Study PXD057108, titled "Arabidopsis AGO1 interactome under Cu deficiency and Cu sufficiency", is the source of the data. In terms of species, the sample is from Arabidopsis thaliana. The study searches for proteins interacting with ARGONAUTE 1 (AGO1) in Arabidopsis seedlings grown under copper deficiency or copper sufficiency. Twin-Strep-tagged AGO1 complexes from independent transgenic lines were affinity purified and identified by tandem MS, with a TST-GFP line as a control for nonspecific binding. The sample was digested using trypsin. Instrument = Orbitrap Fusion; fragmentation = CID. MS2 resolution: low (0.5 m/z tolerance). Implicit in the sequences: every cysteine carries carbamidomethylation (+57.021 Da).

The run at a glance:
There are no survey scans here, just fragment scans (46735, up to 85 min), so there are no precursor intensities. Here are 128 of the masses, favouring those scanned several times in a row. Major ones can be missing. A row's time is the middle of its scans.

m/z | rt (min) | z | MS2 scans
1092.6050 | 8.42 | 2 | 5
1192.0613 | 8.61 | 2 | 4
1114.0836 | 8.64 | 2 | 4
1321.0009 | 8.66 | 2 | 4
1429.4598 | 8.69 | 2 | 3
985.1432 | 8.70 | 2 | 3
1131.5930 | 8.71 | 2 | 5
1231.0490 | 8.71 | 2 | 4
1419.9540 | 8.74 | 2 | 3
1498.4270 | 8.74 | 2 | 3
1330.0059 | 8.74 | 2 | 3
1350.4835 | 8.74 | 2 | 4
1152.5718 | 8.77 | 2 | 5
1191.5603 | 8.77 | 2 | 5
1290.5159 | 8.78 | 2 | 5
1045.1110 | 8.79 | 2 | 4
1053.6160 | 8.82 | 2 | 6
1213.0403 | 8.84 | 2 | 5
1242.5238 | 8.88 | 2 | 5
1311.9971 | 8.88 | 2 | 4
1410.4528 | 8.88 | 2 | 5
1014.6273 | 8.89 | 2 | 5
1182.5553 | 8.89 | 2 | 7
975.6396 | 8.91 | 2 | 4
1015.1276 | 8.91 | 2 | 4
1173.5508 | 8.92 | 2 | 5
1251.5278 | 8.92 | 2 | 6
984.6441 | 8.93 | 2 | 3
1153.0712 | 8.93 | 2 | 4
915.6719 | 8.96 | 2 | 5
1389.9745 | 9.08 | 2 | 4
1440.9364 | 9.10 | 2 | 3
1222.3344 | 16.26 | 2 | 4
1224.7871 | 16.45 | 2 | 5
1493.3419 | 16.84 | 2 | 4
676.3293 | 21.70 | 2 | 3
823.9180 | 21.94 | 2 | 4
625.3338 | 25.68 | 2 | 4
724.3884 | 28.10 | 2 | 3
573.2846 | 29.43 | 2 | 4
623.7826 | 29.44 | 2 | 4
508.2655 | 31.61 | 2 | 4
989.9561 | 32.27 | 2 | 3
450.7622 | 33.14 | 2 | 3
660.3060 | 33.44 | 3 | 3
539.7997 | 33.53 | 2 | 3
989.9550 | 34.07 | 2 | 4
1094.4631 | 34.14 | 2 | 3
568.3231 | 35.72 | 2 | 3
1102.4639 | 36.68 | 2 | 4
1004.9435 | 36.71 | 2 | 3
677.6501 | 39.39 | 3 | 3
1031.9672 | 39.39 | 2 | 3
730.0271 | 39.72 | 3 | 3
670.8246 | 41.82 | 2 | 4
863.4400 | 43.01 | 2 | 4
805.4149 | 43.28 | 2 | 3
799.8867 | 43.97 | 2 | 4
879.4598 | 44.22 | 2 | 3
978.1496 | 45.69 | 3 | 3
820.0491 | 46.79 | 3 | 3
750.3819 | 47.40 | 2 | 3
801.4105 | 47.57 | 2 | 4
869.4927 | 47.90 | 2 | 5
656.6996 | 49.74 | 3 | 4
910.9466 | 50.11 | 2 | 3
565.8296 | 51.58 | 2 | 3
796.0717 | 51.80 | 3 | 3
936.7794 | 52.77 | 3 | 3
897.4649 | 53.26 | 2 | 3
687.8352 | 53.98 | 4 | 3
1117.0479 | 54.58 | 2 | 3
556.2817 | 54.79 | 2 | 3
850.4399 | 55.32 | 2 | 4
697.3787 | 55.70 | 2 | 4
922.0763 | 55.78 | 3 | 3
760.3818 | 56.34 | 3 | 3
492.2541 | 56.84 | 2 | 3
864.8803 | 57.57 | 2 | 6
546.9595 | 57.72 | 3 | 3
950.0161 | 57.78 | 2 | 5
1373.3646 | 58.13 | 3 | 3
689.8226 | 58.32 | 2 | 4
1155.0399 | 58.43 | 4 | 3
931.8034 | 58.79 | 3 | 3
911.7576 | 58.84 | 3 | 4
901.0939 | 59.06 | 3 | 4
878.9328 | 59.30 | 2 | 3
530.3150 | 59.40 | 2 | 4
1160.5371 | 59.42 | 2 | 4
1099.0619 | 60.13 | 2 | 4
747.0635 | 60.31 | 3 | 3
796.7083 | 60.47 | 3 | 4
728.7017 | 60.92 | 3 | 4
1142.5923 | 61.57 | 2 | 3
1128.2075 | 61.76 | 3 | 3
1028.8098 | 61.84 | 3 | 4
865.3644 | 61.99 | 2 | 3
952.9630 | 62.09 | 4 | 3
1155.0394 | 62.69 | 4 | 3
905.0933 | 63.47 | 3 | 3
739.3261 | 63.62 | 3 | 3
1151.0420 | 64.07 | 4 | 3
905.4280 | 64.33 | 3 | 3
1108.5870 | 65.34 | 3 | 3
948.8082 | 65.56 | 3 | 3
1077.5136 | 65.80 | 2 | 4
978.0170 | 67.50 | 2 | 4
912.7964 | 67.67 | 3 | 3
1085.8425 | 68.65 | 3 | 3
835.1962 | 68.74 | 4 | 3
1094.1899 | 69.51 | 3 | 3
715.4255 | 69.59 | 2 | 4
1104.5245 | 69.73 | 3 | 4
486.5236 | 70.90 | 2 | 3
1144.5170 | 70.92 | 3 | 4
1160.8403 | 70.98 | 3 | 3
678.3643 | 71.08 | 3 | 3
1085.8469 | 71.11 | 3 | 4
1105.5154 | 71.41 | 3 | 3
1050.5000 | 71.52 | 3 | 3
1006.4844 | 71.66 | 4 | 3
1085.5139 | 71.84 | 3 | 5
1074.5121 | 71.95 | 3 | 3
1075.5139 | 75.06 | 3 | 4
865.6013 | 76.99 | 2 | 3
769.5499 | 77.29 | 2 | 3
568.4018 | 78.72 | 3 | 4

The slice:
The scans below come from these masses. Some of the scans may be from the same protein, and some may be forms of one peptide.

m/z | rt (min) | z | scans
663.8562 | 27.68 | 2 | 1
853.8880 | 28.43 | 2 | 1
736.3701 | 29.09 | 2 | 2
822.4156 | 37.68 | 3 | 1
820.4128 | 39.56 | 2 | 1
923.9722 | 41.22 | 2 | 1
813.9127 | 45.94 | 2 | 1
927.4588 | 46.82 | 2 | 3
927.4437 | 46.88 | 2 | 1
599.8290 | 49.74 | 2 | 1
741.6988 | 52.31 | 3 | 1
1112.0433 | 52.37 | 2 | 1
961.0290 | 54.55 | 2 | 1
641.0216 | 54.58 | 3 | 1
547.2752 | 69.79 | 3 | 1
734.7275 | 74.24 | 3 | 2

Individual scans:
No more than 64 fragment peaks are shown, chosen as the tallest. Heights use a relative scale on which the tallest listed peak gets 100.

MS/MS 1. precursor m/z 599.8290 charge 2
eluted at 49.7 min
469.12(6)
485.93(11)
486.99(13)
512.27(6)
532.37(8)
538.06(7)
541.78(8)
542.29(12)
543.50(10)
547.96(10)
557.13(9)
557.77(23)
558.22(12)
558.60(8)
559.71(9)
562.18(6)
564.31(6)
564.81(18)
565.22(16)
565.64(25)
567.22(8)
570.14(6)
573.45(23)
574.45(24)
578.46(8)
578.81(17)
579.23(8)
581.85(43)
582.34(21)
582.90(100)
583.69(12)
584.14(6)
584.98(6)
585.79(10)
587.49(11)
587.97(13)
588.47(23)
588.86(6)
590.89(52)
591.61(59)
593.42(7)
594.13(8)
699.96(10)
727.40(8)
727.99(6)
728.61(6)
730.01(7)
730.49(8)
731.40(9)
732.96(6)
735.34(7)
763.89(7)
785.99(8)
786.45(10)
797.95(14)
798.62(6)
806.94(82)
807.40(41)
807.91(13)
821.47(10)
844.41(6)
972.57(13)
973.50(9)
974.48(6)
Candidate sequences:
#1 ILEIYYQTR (fairly confident, 90%)
Source protein: RAF-like serine/threonine-protein kinase 20 (RAF20, Q9SAJ2)
Peak annotations:
* 590.89 = p-H2O 2+
* 972.57 = y7
* 486.99 = y7 2+
* 973.50 = y7 isotope
* 567.22 = y4
* 730.49 = y5

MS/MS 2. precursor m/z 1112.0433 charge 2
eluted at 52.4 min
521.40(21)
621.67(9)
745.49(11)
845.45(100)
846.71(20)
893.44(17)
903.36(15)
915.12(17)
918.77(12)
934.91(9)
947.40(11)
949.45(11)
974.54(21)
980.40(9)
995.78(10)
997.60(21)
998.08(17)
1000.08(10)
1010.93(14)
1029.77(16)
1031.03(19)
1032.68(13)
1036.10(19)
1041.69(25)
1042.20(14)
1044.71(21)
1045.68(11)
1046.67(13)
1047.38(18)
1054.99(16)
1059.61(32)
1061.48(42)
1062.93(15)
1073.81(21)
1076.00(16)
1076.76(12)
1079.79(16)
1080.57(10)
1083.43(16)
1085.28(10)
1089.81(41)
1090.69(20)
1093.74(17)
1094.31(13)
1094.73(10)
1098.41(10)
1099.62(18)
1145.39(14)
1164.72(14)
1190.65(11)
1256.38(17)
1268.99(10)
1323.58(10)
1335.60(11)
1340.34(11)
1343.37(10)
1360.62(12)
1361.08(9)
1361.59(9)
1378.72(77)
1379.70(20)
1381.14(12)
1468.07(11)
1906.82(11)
Candidate sequences:
#1 AQVAAFSGQSSQSEPNLGFAAR (fairly confident, 90%)
Source protein: Zinc finger CCCH domain-containing protein 19 (NERD, Q9SIV5)
Peak annotations:
* 845.45 = y8
* 1378.72 = b14
* 1061.48 = y10
* 521.40 = y5
* 974.54 = y9
* 1379.70 = b14 isotope
* 1360.62 = b14-H2O
* 947.40 = b10
* 1906.82 = b19

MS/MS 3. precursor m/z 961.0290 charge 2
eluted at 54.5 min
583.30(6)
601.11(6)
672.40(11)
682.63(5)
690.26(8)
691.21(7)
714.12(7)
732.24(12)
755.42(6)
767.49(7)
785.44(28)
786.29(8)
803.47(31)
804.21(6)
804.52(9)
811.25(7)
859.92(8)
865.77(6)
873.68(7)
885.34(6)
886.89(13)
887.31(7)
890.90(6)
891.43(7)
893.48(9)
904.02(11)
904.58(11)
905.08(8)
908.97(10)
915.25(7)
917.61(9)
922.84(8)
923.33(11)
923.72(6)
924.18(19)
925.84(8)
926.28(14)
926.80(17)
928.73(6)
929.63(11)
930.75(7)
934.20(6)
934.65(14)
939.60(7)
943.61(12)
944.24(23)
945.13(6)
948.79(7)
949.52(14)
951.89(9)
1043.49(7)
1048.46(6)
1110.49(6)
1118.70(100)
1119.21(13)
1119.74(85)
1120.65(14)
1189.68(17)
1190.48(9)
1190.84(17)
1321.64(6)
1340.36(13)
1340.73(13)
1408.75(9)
Candidate sequences:
#1 IASEISMAPPAVVSQPVPK (fairly confident, 90%)
Source protein: Zinc finger CCCH domain-containing protein 19 (NERD, Q9SIV5)
Peak annotations:
* 1118.70 = y11
* 803.47 = b8
* 785.44 = b8-H2O
* 1189.68 = y12
* 732.24 = b7
* 904.58 = y18 2+
* 1190.48 = y12 isotope
* 951.89 = p-H2O 2+
* 786.29 = b8-H2O isotope
* 601.11 = b6
* 583.30 = b6-H2O

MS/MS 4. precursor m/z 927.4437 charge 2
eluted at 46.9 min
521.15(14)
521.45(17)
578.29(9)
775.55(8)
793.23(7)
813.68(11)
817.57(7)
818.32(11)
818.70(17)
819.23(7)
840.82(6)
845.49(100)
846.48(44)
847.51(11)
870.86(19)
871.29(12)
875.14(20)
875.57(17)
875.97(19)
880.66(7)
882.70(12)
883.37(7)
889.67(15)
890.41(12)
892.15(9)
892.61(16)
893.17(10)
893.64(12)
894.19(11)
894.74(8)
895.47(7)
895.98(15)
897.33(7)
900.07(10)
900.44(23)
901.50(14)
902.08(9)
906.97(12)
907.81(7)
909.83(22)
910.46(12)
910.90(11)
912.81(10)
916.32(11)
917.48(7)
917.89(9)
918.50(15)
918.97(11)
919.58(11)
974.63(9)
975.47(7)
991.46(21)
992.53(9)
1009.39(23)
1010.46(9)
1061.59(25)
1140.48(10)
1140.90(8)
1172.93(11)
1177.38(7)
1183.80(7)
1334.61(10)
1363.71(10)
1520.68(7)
Compared with scan 2, this peptide measures about 369.20 Da lighter. The peaks in common include scan 2's y5, y8, y9 and y10. Moved by the same mass: that scan's b10 to 578.29 (b6 here), b14 to 1009.39 (b10 here).
Candidate sequences:
#1 AFSGQSSQSEPNLGFAAR (fairly confident, 90%)
Source protein: Zinc finger CCCH domain-containing protein 19 (NERD, Q9SIV5)
Peak annotations:
* 845.49 = y8
* 846.48 = y8 isotope
* 1061.59 = y10
* 1009.39 = b10
* 991.46 = b10-H2O
* 818.70 = y16 2+
* 521.45 = y5
* 918.50 = p-H2O 2+
* 1363.71 = y13
* 1010.46 = b10 isotope
* 974.63 = y9
* 578.29 = b6
* 992.53 = b10-H2O isotope
* 892.15 = y17 2+
* 793.23 = b8
* 975.47 = y9 isotope
* 1520.68 = b15-NH3

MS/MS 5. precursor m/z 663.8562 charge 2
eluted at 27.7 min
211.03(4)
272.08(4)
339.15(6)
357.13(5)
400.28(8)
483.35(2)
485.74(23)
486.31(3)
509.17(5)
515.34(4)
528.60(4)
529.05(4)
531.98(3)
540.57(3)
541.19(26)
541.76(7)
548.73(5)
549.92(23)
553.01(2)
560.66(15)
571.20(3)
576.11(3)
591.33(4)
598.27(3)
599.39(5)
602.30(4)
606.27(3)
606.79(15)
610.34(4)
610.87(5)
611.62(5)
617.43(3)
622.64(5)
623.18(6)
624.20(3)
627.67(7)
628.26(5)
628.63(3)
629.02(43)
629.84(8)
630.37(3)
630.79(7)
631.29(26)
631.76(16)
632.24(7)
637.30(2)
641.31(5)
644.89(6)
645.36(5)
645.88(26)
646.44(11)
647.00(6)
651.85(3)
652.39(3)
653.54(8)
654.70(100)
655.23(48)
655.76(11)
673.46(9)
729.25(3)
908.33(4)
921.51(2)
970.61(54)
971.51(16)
Candidate sequences:
#1 EVQPSLGSEKPR (confident, 99%)
Source protein: Zinc finger CCCH domain-containing protein 19 (NERD, Q9SIV5)
Peak annotations:
* 654.70 = p-H2O 2+
* 970.61 = y9
* 541.19 = b5
* 485.74 = y9 2+
* 549.92 = y10 2+
* 971.51 = y9 isotope
* 673.46 = y6
* 400.28 = y3
* 339.15 = b3-H2O
* 357.13 = b3
* 637.30 = b6-NH3

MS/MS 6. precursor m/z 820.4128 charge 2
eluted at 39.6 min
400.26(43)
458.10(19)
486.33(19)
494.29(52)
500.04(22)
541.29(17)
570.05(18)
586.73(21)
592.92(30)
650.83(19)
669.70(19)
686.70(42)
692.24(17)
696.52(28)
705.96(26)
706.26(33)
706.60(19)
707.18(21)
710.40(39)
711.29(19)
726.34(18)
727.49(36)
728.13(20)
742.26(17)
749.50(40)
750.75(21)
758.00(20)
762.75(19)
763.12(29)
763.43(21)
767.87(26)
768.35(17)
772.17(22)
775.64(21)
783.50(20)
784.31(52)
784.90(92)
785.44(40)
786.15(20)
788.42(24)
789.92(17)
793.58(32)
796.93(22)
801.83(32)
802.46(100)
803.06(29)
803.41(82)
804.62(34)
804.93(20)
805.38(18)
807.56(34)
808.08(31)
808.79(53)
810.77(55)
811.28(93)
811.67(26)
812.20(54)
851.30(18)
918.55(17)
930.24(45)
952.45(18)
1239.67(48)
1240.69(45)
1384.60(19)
Candidate sequences:
#1 VGVSDETLESEPLHK (confident, 99%)
Source protein: RAF-like serine/threonine-protein kinase 20 (RAF20, Q9SAJ2)
Peak annotations:
* 811.28 = p-H2O 2+
* 494.29 = y4
* 710.40 = y6
* 783.50 = b8-H2O
* 1384.60 = y12
* 458.10 = b5
* 711.29 = y6 isotope
* 952.45 = y8

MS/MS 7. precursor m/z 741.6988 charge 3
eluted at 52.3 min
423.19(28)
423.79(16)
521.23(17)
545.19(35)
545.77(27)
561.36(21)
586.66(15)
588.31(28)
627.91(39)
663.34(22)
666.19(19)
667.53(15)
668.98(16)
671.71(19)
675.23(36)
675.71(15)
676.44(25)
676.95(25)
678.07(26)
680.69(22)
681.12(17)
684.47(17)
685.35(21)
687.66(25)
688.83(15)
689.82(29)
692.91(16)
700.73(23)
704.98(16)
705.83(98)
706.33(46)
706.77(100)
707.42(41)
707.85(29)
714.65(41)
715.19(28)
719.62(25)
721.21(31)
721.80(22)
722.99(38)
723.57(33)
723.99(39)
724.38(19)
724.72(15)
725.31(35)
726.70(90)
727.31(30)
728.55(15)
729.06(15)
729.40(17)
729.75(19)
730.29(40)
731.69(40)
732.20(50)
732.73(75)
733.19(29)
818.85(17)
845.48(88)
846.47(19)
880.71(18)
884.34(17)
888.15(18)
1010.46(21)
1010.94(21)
Candidate sequences:
#1 AQVAAFSGQSSQSEPNLGFAAR (tentative, 60%)
#2 another sequence or form (tentative, 40%)
Source protein: Zinc finger CCCH domain-containing protein 19 (NERD, Q9SIV5), if the peptide is right
Peak annotations:
* 845.48 = y8
* 732.20 = b8
* 675.23 = b7
* 689.82 = b14 2+
* 588.31 = b6
* 423.19 = b5-H2O or y8 2+
* 846.47 = y8 isotope
* 880.71 = b18 2+
* 521.23 = y5

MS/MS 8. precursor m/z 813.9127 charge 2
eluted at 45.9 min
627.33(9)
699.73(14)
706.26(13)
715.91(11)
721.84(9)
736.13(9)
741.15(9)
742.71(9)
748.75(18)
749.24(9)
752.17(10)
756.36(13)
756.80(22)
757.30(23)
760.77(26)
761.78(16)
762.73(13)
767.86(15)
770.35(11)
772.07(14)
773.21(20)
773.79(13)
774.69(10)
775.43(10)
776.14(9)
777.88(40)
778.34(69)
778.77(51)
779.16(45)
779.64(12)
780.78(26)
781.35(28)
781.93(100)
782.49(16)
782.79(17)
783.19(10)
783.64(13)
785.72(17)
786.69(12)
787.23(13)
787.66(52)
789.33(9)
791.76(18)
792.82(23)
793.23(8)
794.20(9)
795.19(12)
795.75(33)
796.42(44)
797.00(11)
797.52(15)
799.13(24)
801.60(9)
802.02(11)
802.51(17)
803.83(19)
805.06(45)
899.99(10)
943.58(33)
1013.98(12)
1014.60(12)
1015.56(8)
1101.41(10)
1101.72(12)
Candidate sequences:
#1 SKYM[+15.9949]SAGEIENILR (fairly confident, 90%)
Source protein: Protein PAT1 homolog (PAT1, Q0WPK4)
Peak annotations:
* 805.06 = p-H2O 2+
* 943.58 = y8
* 757.30 = y6
* 1014.60 = y9
* 1101.72 = y10
* 1015.56 = y9 isotope

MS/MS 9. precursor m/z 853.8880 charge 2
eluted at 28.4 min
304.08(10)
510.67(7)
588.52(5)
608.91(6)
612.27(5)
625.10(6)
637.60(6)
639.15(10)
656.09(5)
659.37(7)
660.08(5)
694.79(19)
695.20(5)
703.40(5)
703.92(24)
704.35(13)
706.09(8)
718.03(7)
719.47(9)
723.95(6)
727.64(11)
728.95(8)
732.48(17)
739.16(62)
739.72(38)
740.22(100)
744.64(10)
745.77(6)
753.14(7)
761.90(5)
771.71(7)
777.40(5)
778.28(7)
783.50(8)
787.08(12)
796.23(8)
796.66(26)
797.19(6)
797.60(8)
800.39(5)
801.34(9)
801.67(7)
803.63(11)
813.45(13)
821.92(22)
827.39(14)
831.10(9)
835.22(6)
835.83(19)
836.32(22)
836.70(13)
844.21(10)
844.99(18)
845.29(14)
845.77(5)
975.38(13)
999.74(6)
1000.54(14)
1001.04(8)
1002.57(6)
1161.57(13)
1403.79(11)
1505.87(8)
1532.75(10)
Candidate sequences:
#1 GKDEEEMRGEIEER (confident, 99%)
Source protein: Histone-binding protein MSI1 (MSI1, O22467)
Peak annotations:
* 703.92 = y11 2+
* 844.99 = p-H2O 2+
* 732.48 = y6
* 975.38 = b8
* 1161.57 = b10
* 1403.79 = b12
* 304.08 = y2
* 1532.75 = b13
* 801.34 = b7-H2O
* 1002.57 = y8-NH3

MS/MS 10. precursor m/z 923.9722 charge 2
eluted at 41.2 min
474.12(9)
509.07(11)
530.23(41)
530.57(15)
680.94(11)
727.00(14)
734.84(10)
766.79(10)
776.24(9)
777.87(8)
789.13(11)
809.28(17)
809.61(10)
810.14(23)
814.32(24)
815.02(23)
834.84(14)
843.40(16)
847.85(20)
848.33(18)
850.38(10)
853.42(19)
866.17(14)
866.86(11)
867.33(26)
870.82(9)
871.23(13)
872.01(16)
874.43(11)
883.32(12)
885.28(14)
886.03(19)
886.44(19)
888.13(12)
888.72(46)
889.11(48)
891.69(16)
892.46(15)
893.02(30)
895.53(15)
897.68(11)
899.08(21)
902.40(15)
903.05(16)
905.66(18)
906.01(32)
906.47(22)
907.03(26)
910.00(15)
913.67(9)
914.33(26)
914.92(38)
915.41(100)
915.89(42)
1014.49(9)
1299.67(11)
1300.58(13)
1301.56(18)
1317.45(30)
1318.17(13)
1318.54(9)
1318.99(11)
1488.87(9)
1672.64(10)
Candidate sequences:
#1 QNVRFPQQGFDAGVQR (tentative, 60%)
#2 another sequence or form (tentative, 40%)
Source protein: Protein PAT1 homolog (PAT1, Q0WPK4), if the peptide is right
Peak annotations:
* 915.89 = p-NH3 2+
* 530.23 = y5
* 914.92 = p-H2O 2+
* 1317.45 = b11
* 853.42 = b7-NH3
* 1300.58 = b11-NH3
* 1299.67 = b11-H2O
* 1672.64 = b15

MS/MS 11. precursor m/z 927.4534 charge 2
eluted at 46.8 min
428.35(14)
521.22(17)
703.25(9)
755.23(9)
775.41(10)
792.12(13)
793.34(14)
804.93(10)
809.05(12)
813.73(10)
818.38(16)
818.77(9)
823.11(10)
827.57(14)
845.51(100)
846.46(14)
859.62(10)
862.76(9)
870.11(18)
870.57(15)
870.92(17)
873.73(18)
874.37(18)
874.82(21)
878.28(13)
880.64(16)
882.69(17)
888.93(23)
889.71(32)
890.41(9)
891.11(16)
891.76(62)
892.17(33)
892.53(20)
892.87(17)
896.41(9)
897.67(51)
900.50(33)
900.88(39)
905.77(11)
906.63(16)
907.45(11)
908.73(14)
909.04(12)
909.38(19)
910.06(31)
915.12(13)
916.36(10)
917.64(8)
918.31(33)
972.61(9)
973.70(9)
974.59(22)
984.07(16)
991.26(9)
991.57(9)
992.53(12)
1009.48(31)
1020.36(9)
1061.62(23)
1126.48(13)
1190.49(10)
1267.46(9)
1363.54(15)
Same precursor as scan 4 and at about the same time. Recurring here: scan 4's b8, b10, y5, y8, y9, y10 and y17 2+.
Candidate sequences:
#1 AFSGQSSQSEPNLGFAAR (fairly confident, 85%)
#2 another sequence or form (doubtful, 15%)
Source protein: Zinc finger CCCH domain-containing protein 19 (NERD, Q9SIV5)
Peak annotations:
* 845.51 = y8
* 891.76 = y17 2+
* 918.31 = p-H2O 2+
* 1009.48 = b10
* 1061.62 = y10
* 974.59 = y9
* 521.22 = y5
* 793.34 = b8
* 846.46 = y8 isotope
* 827.57 = y8-H2O
* 992.53 = b10-NH3
* 775.41 = b8-H2O

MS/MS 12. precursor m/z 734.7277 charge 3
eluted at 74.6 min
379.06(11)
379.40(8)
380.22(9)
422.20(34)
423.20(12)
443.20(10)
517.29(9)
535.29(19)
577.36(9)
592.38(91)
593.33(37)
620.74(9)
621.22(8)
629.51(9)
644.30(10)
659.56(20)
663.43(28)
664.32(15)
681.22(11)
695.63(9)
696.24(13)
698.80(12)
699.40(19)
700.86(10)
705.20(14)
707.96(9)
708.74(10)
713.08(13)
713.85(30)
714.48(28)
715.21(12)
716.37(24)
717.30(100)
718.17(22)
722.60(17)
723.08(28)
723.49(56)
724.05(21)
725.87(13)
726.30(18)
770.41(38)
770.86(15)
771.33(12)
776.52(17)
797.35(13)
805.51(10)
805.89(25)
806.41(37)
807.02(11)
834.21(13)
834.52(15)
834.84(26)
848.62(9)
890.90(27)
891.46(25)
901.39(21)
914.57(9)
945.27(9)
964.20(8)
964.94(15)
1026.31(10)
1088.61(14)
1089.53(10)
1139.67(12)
Candidate sequences:
#1 ANESPLDSVLLTDALAGLFQK (fairly confident, 90%)
Source protein: Zinc finger CCCH domain-containing protein 19 (NERD, Q9SIV5)
Peak annotations:
* 592.38 = y5
* 770.41 = b15 2+
* 806.41 = b16 2+
* 593.33 = y5 isotope
* 422.20 = y3
* 713.85 = b14 2+
* 663.43 = y6
* 535.29 = y4
* 699.40 = a7
* 776.52 = y7
* 664.32 = y6 isotope
* 834.52 = b17 2+
* 423.20 = y3 isotope
* 1139.67 = b11
* 517.29 = y4-H2O

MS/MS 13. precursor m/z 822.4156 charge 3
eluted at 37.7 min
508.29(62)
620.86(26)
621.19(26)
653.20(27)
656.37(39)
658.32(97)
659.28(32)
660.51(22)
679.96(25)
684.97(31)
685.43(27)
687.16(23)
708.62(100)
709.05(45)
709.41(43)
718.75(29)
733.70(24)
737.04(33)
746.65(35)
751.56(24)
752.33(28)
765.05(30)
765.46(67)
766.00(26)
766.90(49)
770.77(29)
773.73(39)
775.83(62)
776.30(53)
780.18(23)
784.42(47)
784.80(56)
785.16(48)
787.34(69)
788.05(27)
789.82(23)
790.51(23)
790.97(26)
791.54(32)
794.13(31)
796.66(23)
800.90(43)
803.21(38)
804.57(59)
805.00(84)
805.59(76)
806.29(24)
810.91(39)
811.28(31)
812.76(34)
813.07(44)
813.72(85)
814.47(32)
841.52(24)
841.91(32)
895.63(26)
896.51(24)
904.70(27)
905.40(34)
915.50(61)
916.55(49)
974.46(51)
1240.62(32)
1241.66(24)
Candidate sequences:
#1 FGNAEHKPTDKPLDQEPMLAAR (fairly confident, 90%)
Source protein: Protein PAT1 homolog (PAT1, Q0WPK4)
Peak annotations:
* 658.32 = y6
* 787.34 = y7
* 775.83 = b14 2+
* 915.50 = y8
* 974.46 = y17 2+
* 784.42 = b7
* 656.37 = b6
* 773.73 = y21 3+
* 905.40 = y16 2+
* 659.28 = y6 isotope
* 841.91 = y15 2+
* 1240.62 = y11
* 684.97 = y12 2+
* 718.75 = b13 2+
* 904.70 = b16 2+
* 620.86 = y11 2+
* 895.63 = b16-H2O 2+
* 1241.66 = y11 isotope

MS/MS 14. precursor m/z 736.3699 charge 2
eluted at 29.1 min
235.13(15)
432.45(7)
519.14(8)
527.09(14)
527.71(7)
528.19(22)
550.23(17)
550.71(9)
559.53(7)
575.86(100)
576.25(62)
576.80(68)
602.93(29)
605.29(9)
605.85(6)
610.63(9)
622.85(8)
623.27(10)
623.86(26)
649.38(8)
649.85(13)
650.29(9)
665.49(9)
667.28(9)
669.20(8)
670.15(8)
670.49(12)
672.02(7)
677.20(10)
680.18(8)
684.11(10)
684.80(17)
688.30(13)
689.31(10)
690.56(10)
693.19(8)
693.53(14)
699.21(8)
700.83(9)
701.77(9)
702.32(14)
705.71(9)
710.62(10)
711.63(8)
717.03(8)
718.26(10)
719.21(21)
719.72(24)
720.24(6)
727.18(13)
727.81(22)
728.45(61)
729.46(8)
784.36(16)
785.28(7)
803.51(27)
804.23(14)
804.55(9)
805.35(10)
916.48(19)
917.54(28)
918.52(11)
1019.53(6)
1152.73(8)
Candidate sequences:
#1 SSFPHIDEQQKR (confident, 99%)
Source protein: Protein PAT1 homolog (PAT1, Q0WPK4)
Peak annotations:
* 575.86 = y9 2+
* 803.51 = y6
* 528.19 = a5
* 916.48 = y7
* 784.36 = b7
* 688.30 = y5
* 669.20 = b6
* 649.38 = y10 2+ or b11 2+
* 1152.73 = b10-NH3
* 559.53 = y4

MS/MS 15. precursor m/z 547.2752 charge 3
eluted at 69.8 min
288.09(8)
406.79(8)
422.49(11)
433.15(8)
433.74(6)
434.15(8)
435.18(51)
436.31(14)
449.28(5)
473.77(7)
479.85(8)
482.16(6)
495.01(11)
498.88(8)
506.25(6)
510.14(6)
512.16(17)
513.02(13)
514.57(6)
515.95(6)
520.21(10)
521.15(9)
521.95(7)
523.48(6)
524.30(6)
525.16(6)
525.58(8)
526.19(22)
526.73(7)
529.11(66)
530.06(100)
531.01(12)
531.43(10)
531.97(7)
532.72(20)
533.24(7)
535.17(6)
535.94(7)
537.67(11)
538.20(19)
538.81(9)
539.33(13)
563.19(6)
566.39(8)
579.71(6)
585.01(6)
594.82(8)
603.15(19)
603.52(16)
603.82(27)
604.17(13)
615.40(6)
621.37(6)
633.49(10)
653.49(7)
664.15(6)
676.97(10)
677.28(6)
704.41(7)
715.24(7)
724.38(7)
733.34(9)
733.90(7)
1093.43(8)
Candidate sequences:
#1 NGQSQSLDDFLFLR (fairly confident, 90%)
Source protein: Protein PAT1 homolog (PAT1, Q0WPK4)
Peak annotations:
* 435.18 = y3
* 603.15 = b11 2+
* 436.31 = y3 isotope
* 537.67 = b10-H2O 2+
* 676.97 = b12 2+
* 531.43 = y4-NH3
* 520.21 = y8 2+
* 733.34 = b13 2+
* 288.09 = y2
* 715.24 = b7

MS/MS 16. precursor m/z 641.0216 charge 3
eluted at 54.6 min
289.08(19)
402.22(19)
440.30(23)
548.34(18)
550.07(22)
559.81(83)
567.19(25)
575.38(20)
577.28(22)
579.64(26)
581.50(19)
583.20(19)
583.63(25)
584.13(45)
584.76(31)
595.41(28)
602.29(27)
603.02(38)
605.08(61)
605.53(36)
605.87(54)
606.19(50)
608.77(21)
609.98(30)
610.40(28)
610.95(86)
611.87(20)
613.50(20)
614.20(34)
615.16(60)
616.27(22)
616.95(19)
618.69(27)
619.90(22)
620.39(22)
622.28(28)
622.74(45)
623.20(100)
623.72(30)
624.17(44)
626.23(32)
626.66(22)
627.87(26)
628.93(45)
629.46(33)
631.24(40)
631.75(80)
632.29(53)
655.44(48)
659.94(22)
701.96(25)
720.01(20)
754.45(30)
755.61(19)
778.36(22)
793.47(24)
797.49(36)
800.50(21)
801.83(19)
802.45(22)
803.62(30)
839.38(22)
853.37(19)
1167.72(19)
Candidate sequences:
#1 IASEISMAPPAVVSQPVPK (fairly confident, 90%)
Source protein: Zinc finger CCCH domain-containing protein 19 (NERD, Q9SIV5)
Peak annotations:
* 559.81 = y11 2+
* 655.44 = y6
* 584.76 = b12 2+
* 803.62 = b8
* 754.45 = y7
* 595.41 = y12 2+
* 440.30 = y4
* 839.38 = b17 2+
* 575.38 = b12-H2O 2+
* 1167.72 = b12
* 853.37 = y8

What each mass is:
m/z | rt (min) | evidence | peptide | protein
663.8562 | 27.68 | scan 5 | EVQPSLGSEKPR | NERD
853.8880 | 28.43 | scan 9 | GKDEEEMRGEIEER | MSI1
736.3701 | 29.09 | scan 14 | SSFPHIDEQQKR | PAT1
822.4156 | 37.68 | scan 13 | FGNAEHKPTDKPLDQEPMLAAR | PAT1
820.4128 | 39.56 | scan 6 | VGVSDETLESEPLHK | RAF20
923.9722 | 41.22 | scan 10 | QNVRFPQQGFDAGVQR (uncertain) | PAT1, if the peptide is right
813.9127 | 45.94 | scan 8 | SKYM[+15.9949]SAGEIENILR | PAT1
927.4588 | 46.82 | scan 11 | AFSGQSSQSEPNLGFAAR | NERD
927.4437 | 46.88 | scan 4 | AFSGQSSQSEPNLGFAAR | NERD
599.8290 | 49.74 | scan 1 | ILEIYYQTR | RAF20
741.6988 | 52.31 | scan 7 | AQVAAFSGQSSQSEPNLGFAAR (uncertain) | NERD, if the peptide is right
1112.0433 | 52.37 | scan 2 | AQVAAFSGQSSQSEPNLGFAAR | NERD
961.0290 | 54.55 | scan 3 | IASEISMAPPAVVSQPVPK | NERD
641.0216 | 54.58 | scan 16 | IASEISMAPPAVVSQPVPK | NERD
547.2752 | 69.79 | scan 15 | NGQSQSLDDFLFLR | PAT1
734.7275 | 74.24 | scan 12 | ANESPLDSVLLTDALAGLFQK | NERD

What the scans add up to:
- Scans 1 and 6: 2 peptides of RAF-like serine/threonine-protein kinase 20 (RAF20, Q9SAJ2). These scans cover residues 221-229 and 711-725 of its 1248 residues.
- Scans 2, 3, 4, 5, 11, 12 and 16: 5 peptides of Zinc finger CCCH domain-containing protein 19 (NERD, Q9SIV5). These scans cover residues 1249-1260, 1284-1302, 1346-1366 and 1378-1399 of its 1773 residues. Scan 7 may belong here too.
- Scans 8, 13, 14 and 15: 4 peptides of Protein PAT1 homolog (PAT1, Q0WPK4). These scans cover residues 389-402, 489-510, 566-579 and 761-772 of its 793 residues. Scan 10 may belong here too.